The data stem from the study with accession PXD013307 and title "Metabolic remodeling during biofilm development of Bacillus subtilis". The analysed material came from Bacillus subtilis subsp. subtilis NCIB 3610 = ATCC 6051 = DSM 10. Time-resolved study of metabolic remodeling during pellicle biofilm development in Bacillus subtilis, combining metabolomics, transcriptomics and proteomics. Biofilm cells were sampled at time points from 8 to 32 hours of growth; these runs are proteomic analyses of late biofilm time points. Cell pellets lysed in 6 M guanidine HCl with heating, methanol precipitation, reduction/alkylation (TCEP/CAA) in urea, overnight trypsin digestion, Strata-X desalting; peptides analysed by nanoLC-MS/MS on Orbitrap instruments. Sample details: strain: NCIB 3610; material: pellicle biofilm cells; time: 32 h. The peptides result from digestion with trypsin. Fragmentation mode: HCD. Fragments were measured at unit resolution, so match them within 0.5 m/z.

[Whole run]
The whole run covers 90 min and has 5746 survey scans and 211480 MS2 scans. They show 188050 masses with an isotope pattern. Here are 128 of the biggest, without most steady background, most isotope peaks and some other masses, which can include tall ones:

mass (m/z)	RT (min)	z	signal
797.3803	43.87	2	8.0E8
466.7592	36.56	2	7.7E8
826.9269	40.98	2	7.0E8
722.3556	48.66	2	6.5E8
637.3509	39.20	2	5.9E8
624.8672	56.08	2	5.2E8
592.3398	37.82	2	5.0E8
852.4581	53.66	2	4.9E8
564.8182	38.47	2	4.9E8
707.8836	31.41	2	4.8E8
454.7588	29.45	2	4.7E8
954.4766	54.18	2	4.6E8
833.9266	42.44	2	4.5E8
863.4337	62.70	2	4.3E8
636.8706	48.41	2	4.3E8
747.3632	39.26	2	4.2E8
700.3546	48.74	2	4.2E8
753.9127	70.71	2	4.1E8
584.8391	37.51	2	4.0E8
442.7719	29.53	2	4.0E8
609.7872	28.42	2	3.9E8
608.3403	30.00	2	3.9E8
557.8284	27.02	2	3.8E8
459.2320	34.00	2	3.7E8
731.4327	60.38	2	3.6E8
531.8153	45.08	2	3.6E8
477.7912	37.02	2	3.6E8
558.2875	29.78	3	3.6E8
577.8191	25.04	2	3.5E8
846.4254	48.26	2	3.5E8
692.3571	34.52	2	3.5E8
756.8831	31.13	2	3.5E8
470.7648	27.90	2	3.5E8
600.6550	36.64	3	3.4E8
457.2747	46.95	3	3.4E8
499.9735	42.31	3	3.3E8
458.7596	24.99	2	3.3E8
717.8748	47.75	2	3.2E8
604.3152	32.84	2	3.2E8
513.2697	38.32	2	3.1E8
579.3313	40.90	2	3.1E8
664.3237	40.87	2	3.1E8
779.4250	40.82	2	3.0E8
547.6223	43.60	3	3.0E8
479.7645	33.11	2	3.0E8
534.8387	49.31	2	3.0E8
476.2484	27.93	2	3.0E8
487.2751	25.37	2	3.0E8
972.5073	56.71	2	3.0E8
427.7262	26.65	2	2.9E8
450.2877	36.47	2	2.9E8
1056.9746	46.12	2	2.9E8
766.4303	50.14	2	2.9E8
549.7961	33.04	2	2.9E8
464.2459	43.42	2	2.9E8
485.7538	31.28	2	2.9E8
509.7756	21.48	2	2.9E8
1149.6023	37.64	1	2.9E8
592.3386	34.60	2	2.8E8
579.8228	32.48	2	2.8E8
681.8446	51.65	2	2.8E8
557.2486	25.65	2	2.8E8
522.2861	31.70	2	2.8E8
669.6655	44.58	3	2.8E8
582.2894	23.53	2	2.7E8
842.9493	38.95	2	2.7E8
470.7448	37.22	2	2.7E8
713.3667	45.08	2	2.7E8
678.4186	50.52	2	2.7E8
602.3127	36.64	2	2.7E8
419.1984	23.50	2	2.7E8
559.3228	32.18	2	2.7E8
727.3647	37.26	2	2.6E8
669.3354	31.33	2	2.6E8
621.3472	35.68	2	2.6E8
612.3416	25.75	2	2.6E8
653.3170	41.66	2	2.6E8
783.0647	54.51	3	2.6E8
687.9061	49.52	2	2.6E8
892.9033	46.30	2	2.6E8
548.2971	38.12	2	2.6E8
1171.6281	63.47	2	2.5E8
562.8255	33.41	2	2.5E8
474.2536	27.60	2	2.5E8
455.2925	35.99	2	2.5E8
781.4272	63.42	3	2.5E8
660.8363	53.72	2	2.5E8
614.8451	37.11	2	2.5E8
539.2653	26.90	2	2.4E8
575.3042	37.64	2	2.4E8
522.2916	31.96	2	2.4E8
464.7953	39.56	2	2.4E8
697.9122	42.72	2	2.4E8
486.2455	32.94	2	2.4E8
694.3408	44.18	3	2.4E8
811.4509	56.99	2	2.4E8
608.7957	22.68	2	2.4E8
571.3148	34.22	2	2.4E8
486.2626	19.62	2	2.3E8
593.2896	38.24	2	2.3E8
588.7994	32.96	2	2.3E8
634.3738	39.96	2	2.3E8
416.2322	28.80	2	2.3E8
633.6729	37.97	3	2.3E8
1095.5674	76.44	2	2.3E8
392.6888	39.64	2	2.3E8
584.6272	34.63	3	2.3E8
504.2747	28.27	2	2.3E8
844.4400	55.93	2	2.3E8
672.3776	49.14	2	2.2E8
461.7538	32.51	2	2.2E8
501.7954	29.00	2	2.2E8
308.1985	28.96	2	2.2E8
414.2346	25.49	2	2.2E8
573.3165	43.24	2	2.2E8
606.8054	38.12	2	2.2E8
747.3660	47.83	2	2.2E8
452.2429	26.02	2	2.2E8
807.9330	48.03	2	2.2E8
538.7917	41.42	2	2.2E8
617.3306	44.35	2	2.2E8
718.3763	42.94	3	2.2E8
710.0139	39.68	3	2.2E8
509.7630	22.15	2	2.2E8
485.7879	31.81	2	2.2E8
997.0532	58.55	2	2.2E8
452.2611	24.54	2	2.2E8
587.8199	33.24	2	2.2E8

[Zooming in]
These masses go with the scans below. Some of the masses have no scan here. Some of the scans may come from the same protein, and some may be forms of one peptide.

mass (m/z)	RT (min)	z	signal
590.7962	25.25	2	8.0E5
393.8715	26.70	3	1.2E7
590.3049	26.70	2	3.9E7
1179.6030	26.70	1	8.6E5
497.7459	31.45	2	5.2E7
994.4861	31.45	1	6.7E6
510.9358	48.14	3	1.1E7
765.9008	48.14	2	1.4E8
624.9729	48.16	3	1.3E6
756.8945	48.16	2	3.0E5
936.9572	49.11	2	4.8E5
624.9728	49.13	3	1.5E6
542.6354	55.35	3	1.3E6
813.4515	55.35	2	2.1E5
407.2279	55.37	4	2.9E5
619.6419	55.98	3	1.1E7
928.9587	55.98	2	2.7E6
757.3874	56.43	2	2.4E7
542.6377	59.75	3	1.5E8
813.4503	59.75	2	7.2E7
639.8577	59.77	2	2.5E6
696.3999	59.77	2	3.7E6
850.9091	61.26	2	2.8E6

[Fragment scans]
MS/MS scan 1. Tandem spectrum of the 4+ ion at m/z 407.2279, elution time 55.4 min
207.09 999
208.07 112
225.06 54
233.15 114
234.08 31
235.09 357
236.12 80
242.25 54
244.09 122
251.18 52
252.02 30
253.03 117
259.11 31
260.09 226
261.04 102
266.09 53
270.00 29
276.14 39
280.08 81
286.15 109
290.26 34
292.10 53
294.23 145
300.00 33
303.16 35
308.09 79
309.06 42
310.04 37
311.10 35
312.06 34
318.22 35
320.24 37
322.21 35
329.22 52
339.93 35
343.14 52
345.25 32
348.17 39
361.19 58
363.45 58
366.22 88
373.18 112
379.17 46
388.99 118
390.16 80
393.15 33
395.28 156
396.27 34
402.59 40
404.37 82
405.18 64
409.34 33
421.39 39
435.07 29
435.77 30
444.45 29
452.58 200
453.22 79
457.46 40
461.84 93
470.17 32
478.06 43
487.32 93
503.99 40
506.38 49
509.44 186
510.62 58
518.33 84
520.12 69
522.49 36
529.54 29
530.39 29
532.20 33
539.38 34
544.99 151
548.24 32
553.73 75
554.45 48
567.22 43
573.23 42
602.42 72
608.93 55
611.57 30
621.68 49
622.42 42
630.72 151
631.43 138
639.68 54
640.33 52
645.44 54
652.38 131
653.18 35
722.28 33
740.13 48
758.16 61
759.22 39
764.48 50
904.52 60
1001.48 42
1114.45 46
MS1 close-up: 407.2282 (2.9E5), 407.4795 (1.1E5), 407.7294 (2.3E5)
Proposed peptides:
1) SFIGDALDHLSPLIK	99%
Protein: Pulcherriminic acid synthase (cypX, O34926)
Peak labels: 260.09 [y2], 373.18 [y3], 404.37 [y7++], 461.84 [y8++], 518.33 [y9++], 235.09 [b2], 348.17 [b3], 520.12 [b5], 652.38 [y6-H2O], 395.28 [y7-H2O++], 509.44 [y9-H2O++], 544.99 [y10-H2O++], 207.09 [a2]

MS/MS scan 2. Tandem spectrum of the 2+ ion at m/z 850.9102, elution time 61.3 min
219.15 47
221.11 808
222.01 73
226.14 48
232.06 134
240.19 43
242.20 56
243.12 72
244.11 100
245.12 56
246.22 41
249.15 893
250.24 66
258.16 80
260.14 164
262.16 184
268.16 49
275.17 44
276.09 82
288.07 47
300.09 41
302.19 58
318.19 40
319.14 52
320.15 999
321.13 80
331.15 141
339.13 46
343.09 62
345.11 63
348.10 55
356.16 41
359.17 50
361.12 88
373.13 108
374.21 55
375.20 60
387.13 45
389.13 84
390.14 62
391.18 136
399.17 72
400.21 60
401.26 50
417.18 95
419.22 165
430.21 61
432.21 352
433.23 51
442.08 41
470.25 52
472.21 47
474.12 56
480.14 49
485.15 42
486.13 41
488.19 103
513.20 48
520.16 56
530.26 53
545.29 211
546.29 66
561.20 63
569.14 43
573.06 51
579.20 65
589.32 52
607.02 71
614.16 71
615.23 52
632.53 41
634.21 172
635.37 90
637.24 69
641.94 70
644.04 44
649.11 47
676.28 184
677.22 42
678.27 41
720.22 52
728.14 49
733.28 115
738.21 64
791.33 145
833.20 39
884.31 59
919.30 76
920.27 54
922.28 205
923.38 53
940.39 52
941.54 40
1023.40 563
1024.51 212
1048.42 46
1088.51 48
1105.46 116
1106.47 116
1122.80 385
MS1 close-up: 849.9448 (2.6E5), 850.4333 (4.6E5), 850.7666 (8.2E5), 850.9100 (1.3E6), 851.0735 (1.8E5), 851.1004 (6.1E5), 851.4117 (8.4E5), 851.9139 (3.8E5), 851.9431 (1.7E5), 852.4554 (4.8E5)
Proposed peptides:
1) TFAVC[+57.0215]VTMDMLGLDK	99%
Protein: Pulcherriminic acid synthase (cypX, O34926)
Peak labels: 262.16 [y2], 375.20 [y3], 432.21 [y4], 545.29 [y5], 676.28 [y6], 791.33 [y7], 922.28 [y8], 1023.40 [y9], 1122.80 [y10], 249.15 [b2], 320.15 [b3], 419.22 [b4], 579.20 [b5], 244.11 [y2-H2O], 1105.46 [y10-NH3], 302.19 [b3-H2O], 561.20 [b5-H2O], 221.11 [a2], 391.18 [a4], 433.23 [y4 isotope], 546.29 [y5 isotope], 677.22 [y6 isotope], 923.38 [y8 isotope], 1024.51 [y9 isotope]

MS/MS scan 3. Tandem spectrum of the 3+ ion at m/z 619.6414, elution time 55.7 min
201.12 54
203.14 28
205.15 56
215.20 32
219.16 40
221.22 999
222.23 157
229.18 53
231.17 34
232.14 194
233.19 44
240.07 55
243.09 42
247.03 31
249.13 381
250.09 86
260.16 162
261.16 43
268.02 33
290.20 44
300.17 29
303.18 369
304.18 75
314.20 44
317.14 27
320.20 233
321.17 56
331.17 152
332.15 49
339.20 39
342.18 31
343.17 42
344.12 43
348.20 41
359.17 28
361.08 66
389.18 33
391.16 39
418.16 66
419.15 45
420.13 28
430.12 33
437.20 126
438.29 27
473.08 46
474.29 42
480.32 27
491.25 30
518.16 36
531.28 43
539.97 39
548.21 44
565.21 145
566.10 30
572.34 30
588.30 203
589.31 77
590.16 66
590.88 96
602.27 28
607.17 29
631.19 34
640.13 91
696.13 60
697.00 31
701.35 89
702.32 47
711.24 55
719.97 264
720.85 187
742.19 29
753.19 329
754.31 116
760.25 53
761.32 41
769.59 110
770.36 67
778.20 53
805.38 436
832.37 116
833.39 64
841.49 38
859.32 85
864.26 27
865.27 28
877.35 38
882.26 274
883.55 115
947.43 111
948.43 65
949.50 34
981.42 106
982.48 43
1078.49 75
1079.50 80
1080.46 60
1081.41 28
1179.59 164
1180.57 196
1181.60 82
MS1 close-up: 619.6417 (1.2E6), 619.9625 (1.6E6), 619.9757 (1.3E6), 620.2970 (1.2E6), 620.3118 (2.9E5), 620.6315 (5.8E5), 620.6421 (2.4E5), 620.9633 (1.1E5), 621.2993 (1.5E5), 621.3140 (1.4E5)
Compared with scan 2, this peptide measures about 156.10 Da heavier. The peaks in common include that scan's b2 and b3. Moved by the same mass: scan 2's y2 to 418.16 (y3 here), y3 to 531.28 (y4 here), y4 to 588.30 (y5 here), y5 to 701.35 (y6 here), y6 to 832.37 (y7 here).
Proposed peptides:
1) TFAVC[+57.0215]VTMDMLGLDKR	99%
Protein: Pulcherriminic acid synthase (cypX, O34926)
Peak labels: 303.18 [y2], 418.16 [y3], 531.28 [y4], 588.30 [y5], 701.35 [y6], 832.37 [y7], 947.43 [y8], 1078.49 [y9], 1179.59 [y10], 640.13 [y11++], 719.97 [y12++], 769.59 [y13++], 805.38 [y14++], 249.13 [b2], 320.20 [b3], 221.22 [a2], 589.31 [y5 isotope], 702.32 [y6 isotope], 833.39 [y7 isotope], 948.43 [y8 isotope]

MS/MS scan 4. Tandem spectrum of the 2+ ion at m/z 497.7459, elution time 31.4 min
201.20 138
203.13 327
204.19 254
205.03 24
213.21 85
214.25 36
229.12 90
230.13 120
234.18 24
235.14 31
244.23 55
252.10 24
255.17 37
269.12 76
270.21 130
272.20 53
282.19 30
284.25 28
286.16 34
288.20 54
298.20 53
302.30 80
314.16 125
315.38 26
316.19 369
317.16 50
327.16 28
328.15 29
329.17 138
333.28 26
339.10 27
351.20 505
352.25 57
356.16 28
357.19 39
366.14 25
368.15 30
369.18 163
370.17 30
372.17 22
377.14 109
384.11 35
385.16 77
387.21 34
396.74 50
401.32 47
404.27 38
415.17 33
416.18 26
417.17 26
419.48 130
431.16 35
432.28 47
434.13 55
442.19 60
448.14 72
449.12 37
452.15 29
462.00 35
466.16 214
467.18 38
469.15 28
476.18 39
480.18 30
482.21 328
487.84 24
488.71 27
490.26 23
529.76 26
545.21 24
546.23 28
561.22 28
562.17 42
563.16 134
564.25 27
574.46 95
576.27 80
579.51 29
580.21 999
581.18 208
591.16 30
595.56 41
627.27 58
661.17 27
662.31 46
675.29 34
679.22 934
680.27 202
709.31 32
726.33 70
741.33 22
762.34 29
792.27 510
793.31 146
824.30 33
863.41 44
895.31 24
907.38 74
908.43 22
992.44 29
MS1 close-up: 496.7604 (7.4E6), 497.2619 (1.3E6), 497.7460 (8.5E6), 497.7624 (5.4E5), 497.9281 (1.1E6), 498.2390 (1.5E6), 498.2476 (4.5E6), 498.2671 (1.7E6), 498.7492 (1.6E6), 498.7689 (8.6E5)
Proposed peptides:
1) SDLVNDFGK	99%
Protein: Pulcherriminic acid synthase (cypX, O34926)
Peak labels: 351.20 [y3], 466.16 [y4], 580.21 [y5], 679.22 [y6], 792.27 [y7], 907.38 [y8], 203.13 [b2], 316.19 [b3], 415.17 [b4], 563.16 [y5-NH3], 298.20 [b3-H2O], 627.27 [b6-NH3], 288.20 [a3], 352.25 [y3 isotope], 467.18 [y4 isotope], 564.25 [y5-NH3 isotope], 581.18 [y5 isotope], 680.27 [y6 isotope], 793.31 [y7 isotope], 908.43 [y8 isotope]

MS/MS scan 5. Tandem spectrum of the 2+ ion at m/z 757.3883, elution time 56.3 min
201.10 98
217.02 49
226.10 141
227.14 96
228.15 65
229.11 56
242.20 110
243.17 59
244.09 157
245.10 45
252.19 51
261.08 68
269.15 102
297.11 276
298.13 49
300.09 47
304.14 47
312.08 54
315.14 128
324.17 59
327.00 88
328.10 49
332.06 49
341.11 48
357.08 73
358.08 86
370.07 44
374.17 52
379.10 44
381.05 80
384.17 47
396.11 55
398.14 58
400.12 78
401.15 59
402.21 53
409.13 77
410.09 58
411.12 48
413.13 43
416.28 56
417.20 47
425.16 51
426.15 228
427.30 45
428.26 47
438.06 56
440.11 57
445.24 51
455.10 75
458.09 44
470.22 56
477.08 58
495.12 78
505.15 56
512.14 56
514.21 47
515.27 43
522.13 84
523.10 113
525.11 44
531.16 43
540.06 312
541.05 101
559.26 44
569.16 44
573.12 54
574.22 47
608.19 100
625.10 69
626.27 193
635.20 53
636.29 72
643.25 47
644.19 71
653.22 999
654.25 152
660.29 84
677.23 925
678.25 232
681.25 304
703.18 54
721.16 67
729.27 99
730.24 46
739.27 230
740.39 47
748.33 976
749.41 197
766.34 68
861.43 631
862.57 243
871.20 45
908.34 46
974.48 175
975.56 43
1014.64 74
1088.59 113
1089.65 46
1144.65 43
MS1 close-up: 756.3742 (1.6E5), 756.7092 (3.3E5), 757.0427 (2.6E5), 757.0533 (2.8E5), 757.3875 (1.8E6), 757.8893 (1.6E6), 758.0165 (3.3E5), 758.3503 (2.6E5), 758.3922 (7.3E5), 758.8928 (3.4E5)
Proposed peptides:
1) [-17.0265]-QNAENLLAPYLER	99%
Protein: Pulcherriminic acid synthase (cypX, O34926)
Peak labels: 304.14 [y2], 417.20 [y3], 677.23 [y5], 861.43 [y7], 974.48 [y8], 1088.59 [y9], 226.10 [b2], 297.11 [b3], 426.15 [b4], 540.06 [b5], 653.22 [b6], 766.34 [b7], 400.12 [y3-NH3], 660.29 [y5-NH3], 409.13 [b4-NH3], 522.13 [b5-H2O], 523.10 [b5-NH3], 635.20 [b6-H2O], 269.15 [a3], 398.14 [a4], 512.14 [a5], 427.30 [b4 isotope], 541.05 [b5 isotope], 654.25 [b6 isotope], 678.25 [y5 isotope], 862.57 [y7 isotope], 975.56 [y8 isotope], 1089.65 [y9 isotope]

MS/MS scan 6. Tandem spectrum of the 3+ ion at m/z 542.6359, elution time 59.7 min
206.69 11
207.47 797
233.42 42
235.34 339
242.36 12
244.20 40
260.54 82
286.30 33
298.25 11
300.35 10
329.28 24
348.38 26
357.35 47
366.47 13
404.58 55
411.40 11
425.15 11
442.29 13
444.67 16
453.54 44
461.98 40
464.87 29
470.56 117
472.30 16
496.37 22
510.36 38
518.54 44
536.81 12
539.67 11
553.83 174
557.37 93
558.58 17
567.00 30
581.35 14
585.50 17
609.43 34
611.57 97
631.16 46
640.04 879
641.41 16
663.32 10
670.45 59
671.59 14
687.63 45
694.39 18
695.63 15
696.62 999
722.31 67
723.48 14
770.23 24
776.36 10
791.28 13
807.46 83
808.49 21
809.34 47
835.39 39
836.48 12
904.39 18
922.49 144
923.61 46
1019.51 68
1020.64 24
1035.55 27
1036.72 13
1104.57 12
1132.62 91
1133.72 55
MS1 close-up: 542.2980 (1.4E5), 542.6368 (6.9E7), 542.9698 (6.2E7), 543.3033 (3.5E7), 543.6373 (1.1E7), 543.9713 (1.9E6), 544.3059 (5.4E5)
The same neutral mass as scan 1, at another charge, but 4 min later. Shared peaks include that scan's b2, b3, y7++, y8++ and y9++.
Proposed peptides:
1) SFIGDALDHLSPLIK	99%
Protein: Pulcherriminic acid synthase (cypX, O34926)
Peak labels: 470.56 [y4], 557.37 [y5], 670.45 [y6], 807.46 [y7], 404.58 [y7++], 922.49 [y8], 461.98 [y8++], 1035.55 [y9], 518.54 [y9++], 553.83 [y10++], 611.57 [y11++], 640.04 [y12++], 696.62 [y13++], 770.23 [y14++], 235.34 [b2], 348.38 [b3], 260.54 [b5++ or y2], 671.59 [y6 isotope], 808.49 [y7 isotope], 923.61 [y8 isotope], 1036.72 [y9 isotope]

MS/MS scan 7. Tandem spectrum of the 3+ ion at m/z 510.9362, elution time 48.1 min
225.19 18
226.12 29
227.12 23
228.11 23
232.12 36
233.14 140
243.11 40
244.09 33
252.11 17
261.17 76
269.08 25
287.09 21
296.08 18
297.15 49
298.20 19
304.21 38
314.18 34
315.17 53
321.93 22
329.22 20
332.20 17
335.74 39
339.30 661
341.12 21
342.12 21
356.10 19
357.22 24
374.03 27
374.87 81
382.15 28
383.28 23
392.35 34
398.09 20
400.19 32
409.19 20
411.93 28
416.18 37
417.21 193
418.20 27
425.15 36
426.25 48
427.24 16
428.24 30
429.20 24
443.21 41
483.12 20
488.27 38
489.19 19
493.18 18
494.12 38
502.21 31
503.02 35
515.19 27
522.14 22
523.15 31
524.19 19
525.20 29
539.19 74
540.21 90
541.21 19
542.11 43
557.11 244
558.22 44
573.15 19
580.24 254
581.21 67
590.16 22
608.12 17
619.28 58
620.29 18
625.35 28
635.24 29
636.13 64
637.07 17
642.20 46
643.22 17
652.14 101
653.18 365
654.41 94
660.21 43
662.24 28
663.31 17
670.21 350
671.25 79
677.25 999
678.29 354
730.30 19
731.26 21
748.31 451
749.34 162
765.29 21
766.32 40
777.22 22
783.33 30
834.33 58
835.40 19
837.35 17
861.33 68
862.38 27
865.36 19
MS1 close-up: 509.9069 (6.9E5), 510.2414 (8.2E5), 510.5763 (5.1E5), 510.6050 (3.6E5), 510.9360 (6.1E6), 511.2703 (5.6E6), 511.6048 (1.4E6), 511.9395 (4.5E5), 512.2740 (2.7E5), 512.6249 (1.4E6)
Compared with scan 5, this peptide measures about 17.02 Da heavier. The peaks in common include that scan's y3, y5 and y7. Shifted by that mass: scan 5's b2 to 243.11, b5 to 557.11, b6 to 670.21, b7 to 783.33.
Proposed peptides:
1) QNAENLLAPYLER	99%
Protein: Pulcherriminic acid synthase (cypX, O34926)
Peak labels: 417.21 [y3], 580.24 [y4], 677.25 [y5], 339.30 [y5++], 748.31 [y6], 374.87 [y6++], 861.33 [y7], 243.11 [b2], 557.11 [b5], 670.21 [b6], 783.33 [b7], 540.21 [b5-NH3], 652.14 [b6-H2O], 418.20 [y3 isotope], 541.21 [b5-NH3 isotope], 558.22 [b5 isotope], 581.21 [y4 isotope], 671.25 [b6 isotope], 678.29 [y5 isotope], 749.34 [y6 isotope], 862.38 [y7 isotope]

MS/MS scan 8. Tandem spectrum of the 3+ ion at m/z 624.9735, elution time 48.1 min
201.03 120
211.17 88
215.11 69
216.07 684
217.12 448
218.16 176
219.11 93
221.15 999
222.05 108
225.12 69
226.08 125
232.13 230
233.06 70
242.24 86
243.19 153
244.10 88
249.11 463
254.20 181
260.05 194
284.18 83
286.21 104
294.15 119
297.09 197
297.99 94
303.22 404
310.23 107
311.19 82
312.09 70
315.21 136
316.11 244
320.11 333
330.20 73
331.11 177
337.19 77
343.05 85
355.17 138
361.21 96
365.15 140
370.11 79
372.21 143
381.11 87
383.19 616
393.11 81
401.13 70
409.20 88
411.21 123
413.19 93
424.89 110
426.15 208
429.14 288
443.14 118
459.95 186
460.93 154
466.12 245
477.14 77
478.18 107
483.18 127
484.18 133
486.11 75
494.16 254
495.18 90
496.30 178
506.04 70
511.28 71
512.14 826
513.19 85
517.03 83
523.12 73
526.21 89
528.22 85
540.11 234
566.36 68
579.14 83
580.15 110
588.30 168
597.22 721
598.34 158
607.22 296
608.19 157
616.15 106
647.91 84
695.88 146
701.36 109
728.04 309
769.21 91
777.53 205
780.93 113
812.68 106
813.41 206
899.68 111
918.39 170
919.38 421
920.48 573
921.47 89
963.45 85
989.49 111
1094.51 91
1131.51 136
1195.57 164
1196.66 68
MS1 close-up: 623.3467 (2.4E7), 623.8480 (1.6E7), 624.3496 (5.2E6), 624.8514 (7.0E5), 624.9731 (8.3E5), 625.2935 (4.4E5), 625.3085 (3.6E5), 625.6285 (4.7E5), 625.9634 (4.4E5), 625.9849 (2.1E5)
Against scan 3, this peptide measures about 16.00 Da heavier. Recurring here: scan 3's b2, b3, y2, y5 and y6. Shifted by that mass, divided by the ion's charge: that scan's y8 to 963.45, y9 to 1094.51, y10 to 1195.57, y11++ to 647.91, y12++ to 728.04.
Proposed peptides:
1) TFAVC[+57.0215]VTMDM[+15.9949]LGLDKR	95%
Protein: Pulcherriminic acid synthase (cypX, O34926)
Peak labels: 303.22 [y2], 588.30 [y5], 701.36 [y6], 424.89 [y7++], 963.45 [y8], 1094.51 [y9], 1195.57 [y10], 647.91 [y11++], 728.04 [y12++], 777.53 [y13++], 249.11 [b2], 320.11 [b3], 579.14 [b5], 221.15 [a2], 1196.66 [y10 isotope]

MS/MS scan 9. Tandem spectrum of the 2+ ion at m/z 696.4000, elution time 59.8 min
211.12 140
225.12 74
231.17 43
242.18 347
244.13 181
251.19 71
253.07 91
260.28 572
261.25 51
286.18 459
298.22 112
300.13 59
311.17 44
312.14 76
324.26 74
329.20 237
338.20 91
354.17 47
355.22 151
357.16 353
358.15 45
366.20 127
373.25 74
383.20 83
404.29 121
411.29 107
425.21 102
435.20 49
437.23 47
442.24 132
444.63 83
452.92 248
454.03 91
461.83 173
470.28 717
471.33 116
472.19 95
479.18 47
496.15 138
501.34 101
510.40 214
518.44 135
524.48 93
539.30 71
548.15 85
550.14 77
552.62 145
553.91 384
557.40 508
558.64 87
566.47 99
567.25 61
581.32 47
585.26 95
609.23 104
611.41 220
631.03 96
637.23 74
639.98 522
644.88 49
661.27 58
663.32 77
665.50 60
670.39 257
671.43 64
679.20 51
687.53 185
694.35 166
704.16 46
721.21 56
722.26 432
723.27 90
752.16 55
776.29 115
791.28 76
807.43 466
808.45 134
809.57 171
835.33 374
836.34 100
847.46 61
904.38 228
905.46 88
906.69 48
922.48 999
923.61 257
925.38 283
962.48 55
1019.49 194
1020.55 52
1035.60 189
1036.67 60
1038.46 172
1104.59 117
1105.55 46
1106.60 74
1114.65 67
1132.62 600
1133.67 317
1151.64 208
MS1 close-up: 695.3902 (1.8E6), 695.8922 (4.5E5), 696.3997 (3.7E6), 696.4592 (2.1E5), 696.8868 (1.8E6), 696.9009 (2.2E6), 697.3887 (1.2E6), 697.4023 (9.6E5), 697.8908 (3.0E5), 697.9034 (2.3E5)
Against scan 1, this peptide measures about 234.10 Da lighter. The peaks in common include that scan's y2, y3, y7++ and y9++. Shifted by that mass: scan 1's b5 to 286.18 (b3 here).
Proposed peptides:
1) IGDALDHLSPLIK	99%
Protein: Pulcherriminic acid synthase (cypX, O34926)
Peak labels: 260.28 [y2], 373.25 [y3], 557.40 [y5], 670.39 [y6], 807.43 [y7], 404.29 [y7++], 922.48 [y8], 1035.60 [y9], 518.44 [y9++], 1106.60 [y10], 553.91 [y10++], 611.41 [y11++], 639.98 [y12++], 286.18 [b3], 357.16 [b4], 585.26 [b6], 722.26 [b7], 835.33 [b8], 1019.49 [b10], 1132.62 [b11], 242.18 [y2-H2O], 355.22 [y3-H2O], 539.30 [y5-H2O], 1114.65 [b11-H2O], 329.20 [a4], 442.24 [a5], 694.35 [a7], 1104.59 [a11], 461.83 [y8++ or b9++], 470.28 [y4 or b5], 687.53 [prec-H2O++], 358.15 [b4 isotope], 671.43 [y6 isotope], 723.27 [b7 isotope], 808.45 [y7 isotope], 836.34 [b8 isotope], 923.61 [y8 isotope], 1020.55 [b10 isotope], 1036.67 [y9 isotope], 1133.67 [b11 isotope]

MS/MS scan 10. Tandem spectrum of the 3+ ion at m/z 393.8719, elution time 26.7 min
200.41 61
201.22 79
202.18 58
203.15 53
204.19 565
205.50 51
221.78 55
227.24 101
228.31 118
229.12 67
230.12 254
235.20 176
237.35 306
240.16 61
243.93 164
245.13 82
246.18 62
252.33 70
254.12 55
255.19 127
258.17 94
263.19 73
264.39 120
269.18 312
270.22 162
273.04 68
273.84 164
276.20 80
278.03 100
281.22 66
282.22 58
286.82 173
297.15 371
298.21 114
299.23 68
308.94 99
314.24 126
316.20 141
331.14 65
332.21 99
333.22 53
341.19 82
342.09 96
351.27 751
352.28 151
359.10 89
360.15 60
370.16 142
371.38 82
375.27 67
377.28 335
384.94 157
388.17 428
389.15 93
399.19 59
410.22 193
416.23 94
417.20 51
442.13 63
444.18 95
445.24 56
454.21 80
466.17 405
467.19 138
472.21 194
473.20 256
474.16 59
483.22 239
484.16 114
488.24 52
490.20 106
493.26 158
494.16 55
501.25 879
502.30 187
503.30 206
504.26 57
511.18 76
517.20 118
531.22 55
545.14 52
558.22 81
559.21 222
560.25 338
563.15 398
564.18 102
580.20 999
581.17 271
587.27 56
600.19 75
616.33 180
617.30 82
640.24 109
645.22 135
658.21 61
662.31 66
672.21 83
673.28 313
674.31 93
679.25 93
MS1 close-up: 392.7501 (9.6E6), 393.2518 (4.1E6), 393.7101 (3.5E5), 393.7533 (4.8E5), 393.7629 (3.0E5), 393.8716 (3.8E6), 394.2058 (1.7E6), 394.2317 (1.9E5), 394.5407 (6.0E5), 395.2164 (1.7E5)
Against scan 4, this peptide measures about 185.12 Da heavier. Recurring here: that scan's y3, y4, y5 and y6. Moved by the same mass: scan 4's b3 to 501.25 (b5 here), b4 to 600.19 (b6 here).
Proposed peptides:
1) GKSDLVNDFGK	99%
Protein: Pulcherriminic acid synthase (cypX, O34926)
Peak labels: 204.19 [y2], 351.27 [y3], 466.17 [y4], 580.20 [y5], 679.25 [y6], 454.21 [y8++], 273.04 [b3], 501.25 [b5], 600.19 [b6], 517.20 [b10++], 370.16 [b4-H2O], 352.28 [y3 isotope], 467.19 [y4 isotope], 502.30 [b5 isotope], 581.17 [y5 isotope]

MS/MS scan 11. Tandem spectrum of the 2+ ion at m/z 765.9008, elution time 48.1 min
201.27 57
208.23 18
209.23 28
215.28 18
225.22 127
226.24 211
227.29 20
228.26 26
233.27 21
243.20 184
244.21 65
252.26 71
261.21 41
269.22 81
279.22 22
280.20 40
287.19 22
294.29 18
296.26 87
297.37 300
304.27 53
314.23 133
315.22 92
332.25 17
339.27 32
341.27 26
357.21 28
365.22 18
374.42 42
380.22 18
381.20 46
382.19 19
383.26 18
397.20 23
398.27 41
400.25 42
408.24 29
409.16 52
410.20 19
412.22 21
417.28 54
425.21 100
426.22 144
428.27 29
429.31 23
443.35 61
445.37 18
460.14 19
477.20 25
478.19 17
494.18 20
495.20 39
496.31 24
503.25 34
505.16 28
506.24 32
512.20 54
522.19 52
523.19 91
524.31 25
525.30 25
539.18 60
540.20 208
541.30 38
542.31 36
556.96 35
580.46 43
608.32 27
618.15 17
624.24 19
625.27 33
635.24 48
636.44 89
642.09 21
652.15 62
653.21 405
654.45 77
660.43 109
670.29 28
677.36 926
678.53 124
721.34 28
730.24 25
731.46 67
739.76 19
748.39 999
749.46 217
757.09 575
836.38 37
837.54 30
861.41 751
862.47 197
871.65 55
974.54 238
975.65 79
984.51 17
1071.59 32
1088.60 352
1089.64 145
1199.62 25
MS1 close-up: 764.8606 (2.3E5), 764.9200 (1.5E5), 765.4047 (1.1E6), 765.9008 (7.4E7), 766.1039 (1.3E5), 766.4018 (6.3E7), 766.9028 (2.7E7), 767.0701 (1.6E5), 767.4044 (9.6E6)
The same neutral mass as scan 7, in a different charge state and at about the same time. Shared peaks include that scan's b2, b6, y3, y5, y6 and y7.
Proposed peptides:
1) QNAENLLAPYLER	99%
Protein: Pulcherriminic acid synthase (cypX, O34926)
Peak labels: 304.27 [y2], 417.28 [y3], 677.36 [y5], 748.39 [y6], 861.41 [y7], 974.54 [y8], 1088.60 [y9], 243.20 [b2], 314.23 [b3], 670.29 [b6], 287.19 [y2-NH3], 400.25 [y3-NH3], 731.46 [y6-NH3], 1071.59 [y9-NH3], 225.22 [b2-H2O], 296.26 [b3-H2O], 425.21 [b4-H2O], 426.22 [b4-NH3], 539.18 [b5-H2O], 540.20 [b5-NH3], 653.21 [b6-NH3], 836.38 [b8-H2O], 757.09 [prec-H2O++], 541.30 [b5-NH3 isotope], 678.53 [y5 isotope], 749.46 [y6 isotope], 862.47 [y7 isotope], 975.65 [y8 isotope], 1089.64 [y9 isotope]

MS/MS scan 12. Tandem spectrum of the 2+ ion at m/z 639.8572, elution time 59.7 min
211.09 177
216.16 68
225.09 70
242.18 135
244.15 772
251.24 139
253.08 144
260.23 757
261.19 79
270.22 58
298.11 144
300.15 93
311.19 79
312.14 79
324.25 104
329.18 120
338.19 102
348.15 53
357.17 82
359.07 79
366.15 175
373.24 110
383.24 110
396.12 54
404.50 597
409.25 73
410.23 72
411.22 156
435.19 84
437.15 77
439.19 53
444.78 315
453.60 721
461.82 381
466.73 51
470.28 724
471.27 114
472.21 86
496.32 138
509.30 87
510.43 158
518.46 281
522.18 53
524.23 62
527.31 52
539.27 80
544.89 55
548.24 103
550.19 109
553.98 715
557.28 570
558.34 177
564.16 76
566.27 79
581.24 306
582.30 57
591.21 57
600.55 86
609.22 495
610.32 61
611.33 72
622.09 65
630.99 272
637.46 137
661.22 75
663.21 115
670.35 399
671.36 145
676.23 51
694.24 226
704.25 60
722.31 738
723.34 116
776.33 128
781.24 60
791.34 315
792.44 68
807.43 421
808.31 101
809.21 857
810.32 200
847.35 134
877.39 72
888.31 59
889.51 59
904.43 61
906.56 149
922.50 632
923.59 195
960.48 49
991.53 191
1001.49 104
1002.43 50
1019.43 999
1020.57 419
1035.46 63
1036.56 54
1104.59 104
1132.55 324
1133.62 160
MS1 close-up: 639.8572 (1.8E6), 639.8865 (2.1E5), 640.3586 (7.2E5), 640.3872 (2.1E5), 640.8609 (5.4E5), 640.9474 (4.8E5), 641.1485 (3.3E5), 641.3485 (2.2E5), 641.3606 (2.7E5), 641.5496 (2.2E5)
Against scan 9, the neutral mass is about 113.09 Da lighter. The two peak together, so the shorter may have broken off the longer in the ion source. Shared peaks include scan 9's y5, y6, y7, y7++, y8, y9++, y10++ and y11++. Moved by the same mass: scan 9's b4 to 244.15 (b3 here), b6 to 472.21 (b5 here), b7 to 609.22 (b6 here), b8 to 722.31 (b7 here), b11 to 1019.43 (b10 here).
Proposed peptides:
1) GDALDHLSPLIK	99%
Protein: Pulcherriminic acid synthase (cypX, O34926)
Peak labels: 260.23 [y2], 373.24 [y3], 470.28 [y4], 557.28 [y5], 670.35 [y6], 807.43 [y7], 404.50 [y7++], 922.50 [y8], 461.82 [y8++], 518.46 [y9++], 553.98 [y10++], 611.33 [y11++], 244.15 [b3], 357.17 [b4], 472.21 [b5], 609.22 [b6], 722.31 [b7], 809.21 [b8], 1019.43 [b10], 1132.55 [b11], 242.18 [y2-H2O], 539.27 [y5-H2O], 904.43 [y8-H2O], 591.21 [b6-H2O], 704.25 [b7-H2O], 791.34 [b8-H2O], 888.31 [b9-H2O], 1001.49 [b10-H2O], 216.16 [a3], 329.18 [a4], 1104.59 [a11], 630.99 [prec-H2O++], 471.27 [y4 isotope], 558.34 [y5 isotope], 610.32 [b6 isotope], 671.36 [y6 isotope], 723.34 [b7 isotope], 792.44 [b8-H2O isotope], 808.31 [y7 isotope], 810.32 [b8 isotope], 923.59 [y8 isotope], 1002.43 [b10-H2O isotope], 1020.57 [b10 isotope], 1133.62 [b11 isotope]

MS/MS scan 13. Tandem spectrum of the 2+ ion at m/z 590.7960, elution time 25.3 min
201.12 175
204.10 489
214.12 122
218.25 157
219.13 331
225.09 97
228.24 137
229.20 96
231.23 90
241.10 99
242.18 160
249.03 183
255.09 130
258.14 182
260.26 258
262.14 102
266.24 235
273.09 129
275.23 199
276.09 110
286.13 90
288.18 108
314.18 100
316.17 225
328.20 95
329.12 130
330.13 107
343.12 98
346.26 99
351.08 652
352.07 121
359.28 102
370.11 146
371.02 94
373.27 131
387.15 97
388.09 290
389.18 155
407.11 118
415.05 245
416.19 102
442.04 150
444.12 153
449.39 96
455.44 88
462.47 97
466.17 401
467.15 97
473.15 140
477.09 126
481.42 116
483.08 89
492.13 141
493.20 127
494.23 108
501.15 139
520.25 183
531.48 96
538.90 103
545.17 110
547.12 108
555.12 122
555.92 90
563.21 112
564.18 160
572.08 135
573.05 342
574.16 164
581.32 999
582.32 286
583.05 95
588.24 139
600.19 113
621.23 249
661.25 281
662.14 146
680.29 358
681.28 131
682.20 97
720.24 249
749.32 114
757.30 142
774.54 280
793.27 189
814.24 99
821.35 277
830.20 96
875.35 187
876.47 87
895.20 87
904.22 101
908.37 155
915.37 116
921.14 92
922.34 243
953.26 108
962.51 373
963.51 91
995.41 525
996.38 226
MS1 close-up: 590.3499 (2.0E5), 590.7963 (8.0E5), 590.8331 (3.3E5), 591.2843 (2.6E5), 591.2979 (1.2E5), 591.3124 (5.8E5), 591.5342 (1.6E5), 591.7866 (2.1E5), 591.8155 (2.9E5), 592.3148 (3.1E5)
Compared with scan 10, the neutral mass is about 0.98 Da heavier. Shared peaks include that scan's b3, b5, b6, y2, y3 and y4.
Proposed peptides:
1) GKSDLVN[+0.9840]DFGK	95%
Protein: Pulcherriminic acid synthase (cypX, O34926)
Peak labels: 204.10 [y2], 351.08 [y3], 466.17 [y4], 581.32 [y5], 680.29 [y6], 793.27 [y7], 908.37 [y8], 995.41 [y9], 273.09 [b3], 388.09 [b4], 501.15 [b5], 600.19 [b6], 563.21 [y5-H2O], 564.18 [y5-NH3], 255.09 [b3-H2O], 370.11 [b4-H2O], 352.07 [y3 isotope], 467.15 [y4 isotope], 681.28 [y6 isotope], 996.38 [y9 isotope]

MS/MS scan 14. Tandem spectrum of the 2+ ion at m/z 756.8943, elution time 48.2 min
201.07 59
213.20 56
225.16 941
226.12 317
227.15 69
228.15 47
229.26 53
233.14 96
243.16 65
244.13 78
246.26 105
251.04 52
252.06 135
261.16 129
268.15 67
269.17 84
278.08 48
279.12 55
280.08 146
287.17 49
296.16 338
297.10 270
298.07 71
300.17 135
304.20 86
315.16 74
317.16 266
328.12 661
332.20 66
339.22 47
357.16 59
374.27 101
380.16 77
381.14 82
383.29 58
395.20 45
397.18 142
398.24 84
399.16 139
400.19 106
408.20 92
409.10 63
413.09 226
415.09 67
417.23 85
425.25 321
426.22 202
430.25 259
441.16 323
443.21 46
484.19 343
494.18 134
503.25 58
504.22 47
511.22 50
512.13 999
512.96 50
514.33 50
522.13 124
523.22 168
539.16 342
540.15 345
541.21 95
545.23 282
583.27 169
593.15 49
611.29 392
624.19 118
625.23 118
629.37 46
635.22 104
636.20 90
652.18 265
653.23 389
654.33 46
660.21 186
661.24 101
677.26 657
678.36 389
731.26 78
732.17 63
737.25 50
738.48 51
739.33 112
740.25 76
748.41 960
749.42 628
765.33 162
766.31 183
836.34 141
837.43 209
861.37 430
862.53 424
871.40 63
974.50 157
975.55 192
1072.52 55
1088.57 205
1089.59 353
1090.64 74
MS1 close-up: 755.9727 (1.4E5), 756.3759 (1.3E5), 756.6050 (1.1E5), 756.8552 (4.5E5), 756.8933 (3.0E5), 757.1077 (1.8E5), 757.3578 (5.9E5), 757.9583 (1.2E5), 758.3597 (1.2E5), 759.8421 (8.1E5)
Against scan 7, the neutral mass is about 18.01 Da lighter. Recurring here: scan 7's b2, y3, y5 and y7. Shifted by that mass: that scan's b5 to 539.16, b6 to 652.18, b7 to 765.33.
Proposed peptides:
1) QNAE[-18.0106]NLLAPYLER	75%
Protein: Pulcherriminic acid synthase (cypX, O34926), if the peptide is right
Peak labels: 304.20 [y2], 417.23 [y3], 677.26 [y5], 861.37 [y7], 974.50 [y8], 1088.57 [y9], 243.16 [b2], 425.25 [b4], 539.16 [b5], 652.18 [b6], 765.33 [b7], 836.34 [b8], 399.16 [y3-H2O], 731.26 [y6-NH3], 296.16 [b3-H2O], 522.13 [b5-NH3], 635.22 [b6-NH3], 397.18 [a4], 511.22 [a5]

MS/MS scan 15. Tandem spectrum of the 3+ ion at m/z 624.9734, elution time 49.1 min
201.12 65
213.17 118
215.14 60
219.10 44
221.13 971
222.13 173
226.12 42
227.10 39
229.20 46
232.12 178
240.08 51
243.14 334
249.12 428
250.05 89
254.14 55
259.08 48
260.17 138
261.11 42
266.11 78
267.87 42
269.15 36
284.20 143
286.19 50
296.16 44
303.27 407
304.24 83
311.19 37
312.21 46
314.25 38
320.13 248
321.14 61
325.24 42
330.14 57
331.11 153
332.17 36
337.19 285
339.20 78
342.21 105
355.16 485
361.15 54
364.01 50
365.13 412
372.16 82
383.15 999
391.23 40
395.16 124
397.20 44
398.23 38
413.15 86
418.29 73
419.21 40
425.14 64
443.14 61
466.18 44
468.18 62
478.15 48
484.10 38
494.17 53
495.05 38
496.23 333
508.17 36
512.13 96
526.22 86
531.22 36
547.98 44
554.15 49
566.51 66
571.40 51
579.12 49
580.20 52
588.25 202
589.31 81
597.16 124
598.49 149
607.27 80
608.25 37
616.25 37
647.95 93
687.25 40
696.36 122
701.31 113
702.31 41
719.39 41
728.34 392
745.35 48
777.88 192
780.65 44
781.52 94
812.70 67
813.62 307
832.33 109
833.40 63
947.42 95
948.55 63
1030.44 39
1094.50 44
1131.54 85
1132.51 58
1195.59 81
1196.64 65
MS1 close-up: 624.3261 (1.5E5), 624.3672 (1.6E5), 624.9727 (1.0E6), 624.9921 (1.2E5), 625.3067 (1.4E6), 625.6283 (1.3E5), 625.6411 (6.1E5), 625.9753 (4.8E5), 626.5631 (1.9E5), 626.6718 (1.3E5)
The same precursor as scan 8. A modification may sit on another residue here, which would move the fragments between the two sites. Recurring here: that scan's b3, b5, y2, y5, y6, y9, y10 and y11++.
Proposed peptides:
1) TFAVC[+57.0215]VTM[+15.9949]DMLGLDKR	90%
2) TFAVC[+57.0215]VTMDM[+15.9949]LGLDKR	10%
Positional isomers that this scan does not fully resolve.
Protein: Pulcherriminic acid synthase (cypX, O34926)
Peak labels, assuming the first: 303.27 [y2], 418.29 [y3], 531.22 [y4], 588.25 [y5], 701.31 [y6], 832.33 [y7], 947.42 [y8], 1094.50 [y9], 547.98 [y9++], 1195.59 [y10], 598.49 [y10++], 647.95 [y11++], 249.12 [b2], 320.13 [b3], 579.12 [b5], 512.13 [b9-H2O++], 221.13 [a2], 728.34 [b13++ or y12++], 589.31 [y5 isotope], 702.31 [y6 isotope], 833.40 [y7 isotope], 948.55 [y8 isotope], 1196.64 [y10 isotope]

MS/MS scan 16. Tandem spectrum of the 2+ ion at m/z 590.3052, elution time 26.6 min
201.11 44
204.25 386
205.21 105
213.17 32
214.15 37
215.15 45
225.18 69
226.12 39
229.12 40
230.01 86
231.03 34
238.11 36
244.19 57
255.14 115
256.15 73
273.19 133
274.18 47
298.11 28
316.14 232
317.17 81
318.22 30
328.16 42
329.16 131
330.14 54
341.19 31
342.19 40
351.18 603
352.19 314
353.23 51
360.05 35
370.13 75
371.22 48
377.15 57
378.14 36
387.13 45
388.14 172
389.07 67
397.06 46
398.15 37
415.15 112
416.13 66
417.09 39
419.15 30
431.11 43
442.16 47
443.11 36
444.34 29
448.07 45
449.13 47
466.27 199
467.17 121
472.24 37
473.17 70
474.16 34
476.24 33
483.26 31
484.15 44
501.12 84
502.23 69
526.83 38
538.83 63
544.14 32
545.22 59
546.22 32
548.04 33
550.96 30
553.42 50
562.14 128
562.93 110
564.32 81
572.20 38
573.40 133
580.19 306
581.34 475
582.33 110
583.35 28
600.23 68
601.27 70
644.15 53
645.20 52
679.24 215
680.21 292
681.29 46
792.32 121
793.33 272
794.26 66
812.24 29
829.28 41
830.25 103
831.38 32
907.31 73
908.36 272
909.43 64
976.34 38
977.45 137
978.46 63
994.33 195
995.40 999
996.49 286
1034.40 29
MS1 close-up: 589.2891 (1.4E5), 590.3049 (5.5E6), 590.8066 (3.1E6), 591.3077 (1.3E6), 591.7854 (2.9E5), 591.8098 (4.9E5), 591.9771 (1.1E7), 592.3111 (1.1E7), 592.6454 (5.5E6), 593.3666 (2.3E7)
The same neutral mass as scan 10, at another charge and at about the same time. The peaks in common include scan 10's b3, b5, b6, y2, y3, y4, y5 and y6.
Proposed peptides:
1) GKSDLVNDFGK	99%
Protein: Pulcherriminic acid synthase (cypX, O34926)
Peak labels: 204.25 [y2], 351.18 [y3], 466.27 [y4], 580.19 [y5], 679.24 [y6], 792.32 [y7], 994.33 [y9], 273.19 [b3], 388.14 [b4], 501.12 [b5], 600.23 [b6], 829.28 [b8], 415.15 [b8++], 449.13 [y4-NH3], 977.45 [y9-NH3], 255.14 [b3-H2O], 370.13 [b4-H2O], 483.26 [b5-H2O], 484.15 [b5-NH3], 360.05 [a4], 562.14 [y5-H2O or y10++], 581.34 [prec-H2O++], 978.46 [y9-NH3 isotope]

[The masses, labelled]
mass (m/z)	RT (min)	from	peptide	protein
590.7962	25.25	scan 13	GKSDLVN[+0.9840]DFGK	cypX
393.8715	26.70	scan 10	GKSDLVNDFGK	cypX
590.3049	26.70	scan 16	GKSDLVNDFGK	cypX
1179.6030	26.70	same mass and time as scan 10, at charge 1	GKSDLVNDFGK	cypX
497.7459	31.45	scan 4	SDLVNDFGK	cypX
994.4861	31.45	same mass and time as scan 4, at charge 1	SDLVNDFGK	cypX
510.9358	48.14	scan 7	QNAENLLAPYLER	cypX
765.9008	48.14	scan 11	QNAENLLAPYLER	cypX
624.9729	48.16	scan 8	TFAVC[+57.0215]VTMDM[+15.9949]LGLDKR	cypX
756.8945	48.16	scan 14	QNAE[-18.0106]NLLAPYLER (uncertain)	cypX, if the peptide is right
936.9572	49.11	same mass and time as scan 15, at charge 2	TFAVC[+57.0215]VTM[+15.9949]DMLGLDKR (site uncertain)	cypX
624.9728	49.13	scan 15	TFAVC[+57.0215]VTM[+15.9949]DMLGLDKR (site uncertain)	cypX
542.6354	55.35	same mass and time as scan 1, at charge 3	SFIGDALDHLSPLIK	cypX
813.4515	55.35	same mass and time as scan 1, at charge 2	SFIGDALDHLSPLIK	cypX
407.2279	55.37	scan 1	SFIGDALDHLSPLIK	cypX
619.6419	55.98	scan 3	TFAVC[+57.0215]VTMDMLGLDKR	cypX
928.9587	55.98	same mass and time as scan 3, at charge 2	TFAVC[+57.0215]VTMDMLGLDKR	cypX
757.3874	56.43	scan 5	[-17.0265]-QNAENLLAPYLER	cypX
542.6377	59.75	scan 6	SFIGDALDHLSPLIK	cypX
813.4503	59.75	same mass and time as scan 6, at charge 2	SFIGDALDHLSPLIK	cypX
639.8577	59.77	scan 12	GDALDHLSPLIK	cypX
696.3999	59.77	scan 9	IGDALDHLSPLIK	cypX
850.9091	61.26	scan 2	TFAVC[+57.0215]VTMDMLGLDK	cypX

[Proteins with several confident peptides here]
- Scans 1, 2, 3, 4, 5, 6, 7, 8, 9, 10, 11, 12, 13, 15 and 16: 8 peptides of Pulcherriminic acid synthase (cypX, O34926). These scans cover residues 95-149 of its 405 residues. Scan 14 may belong here too.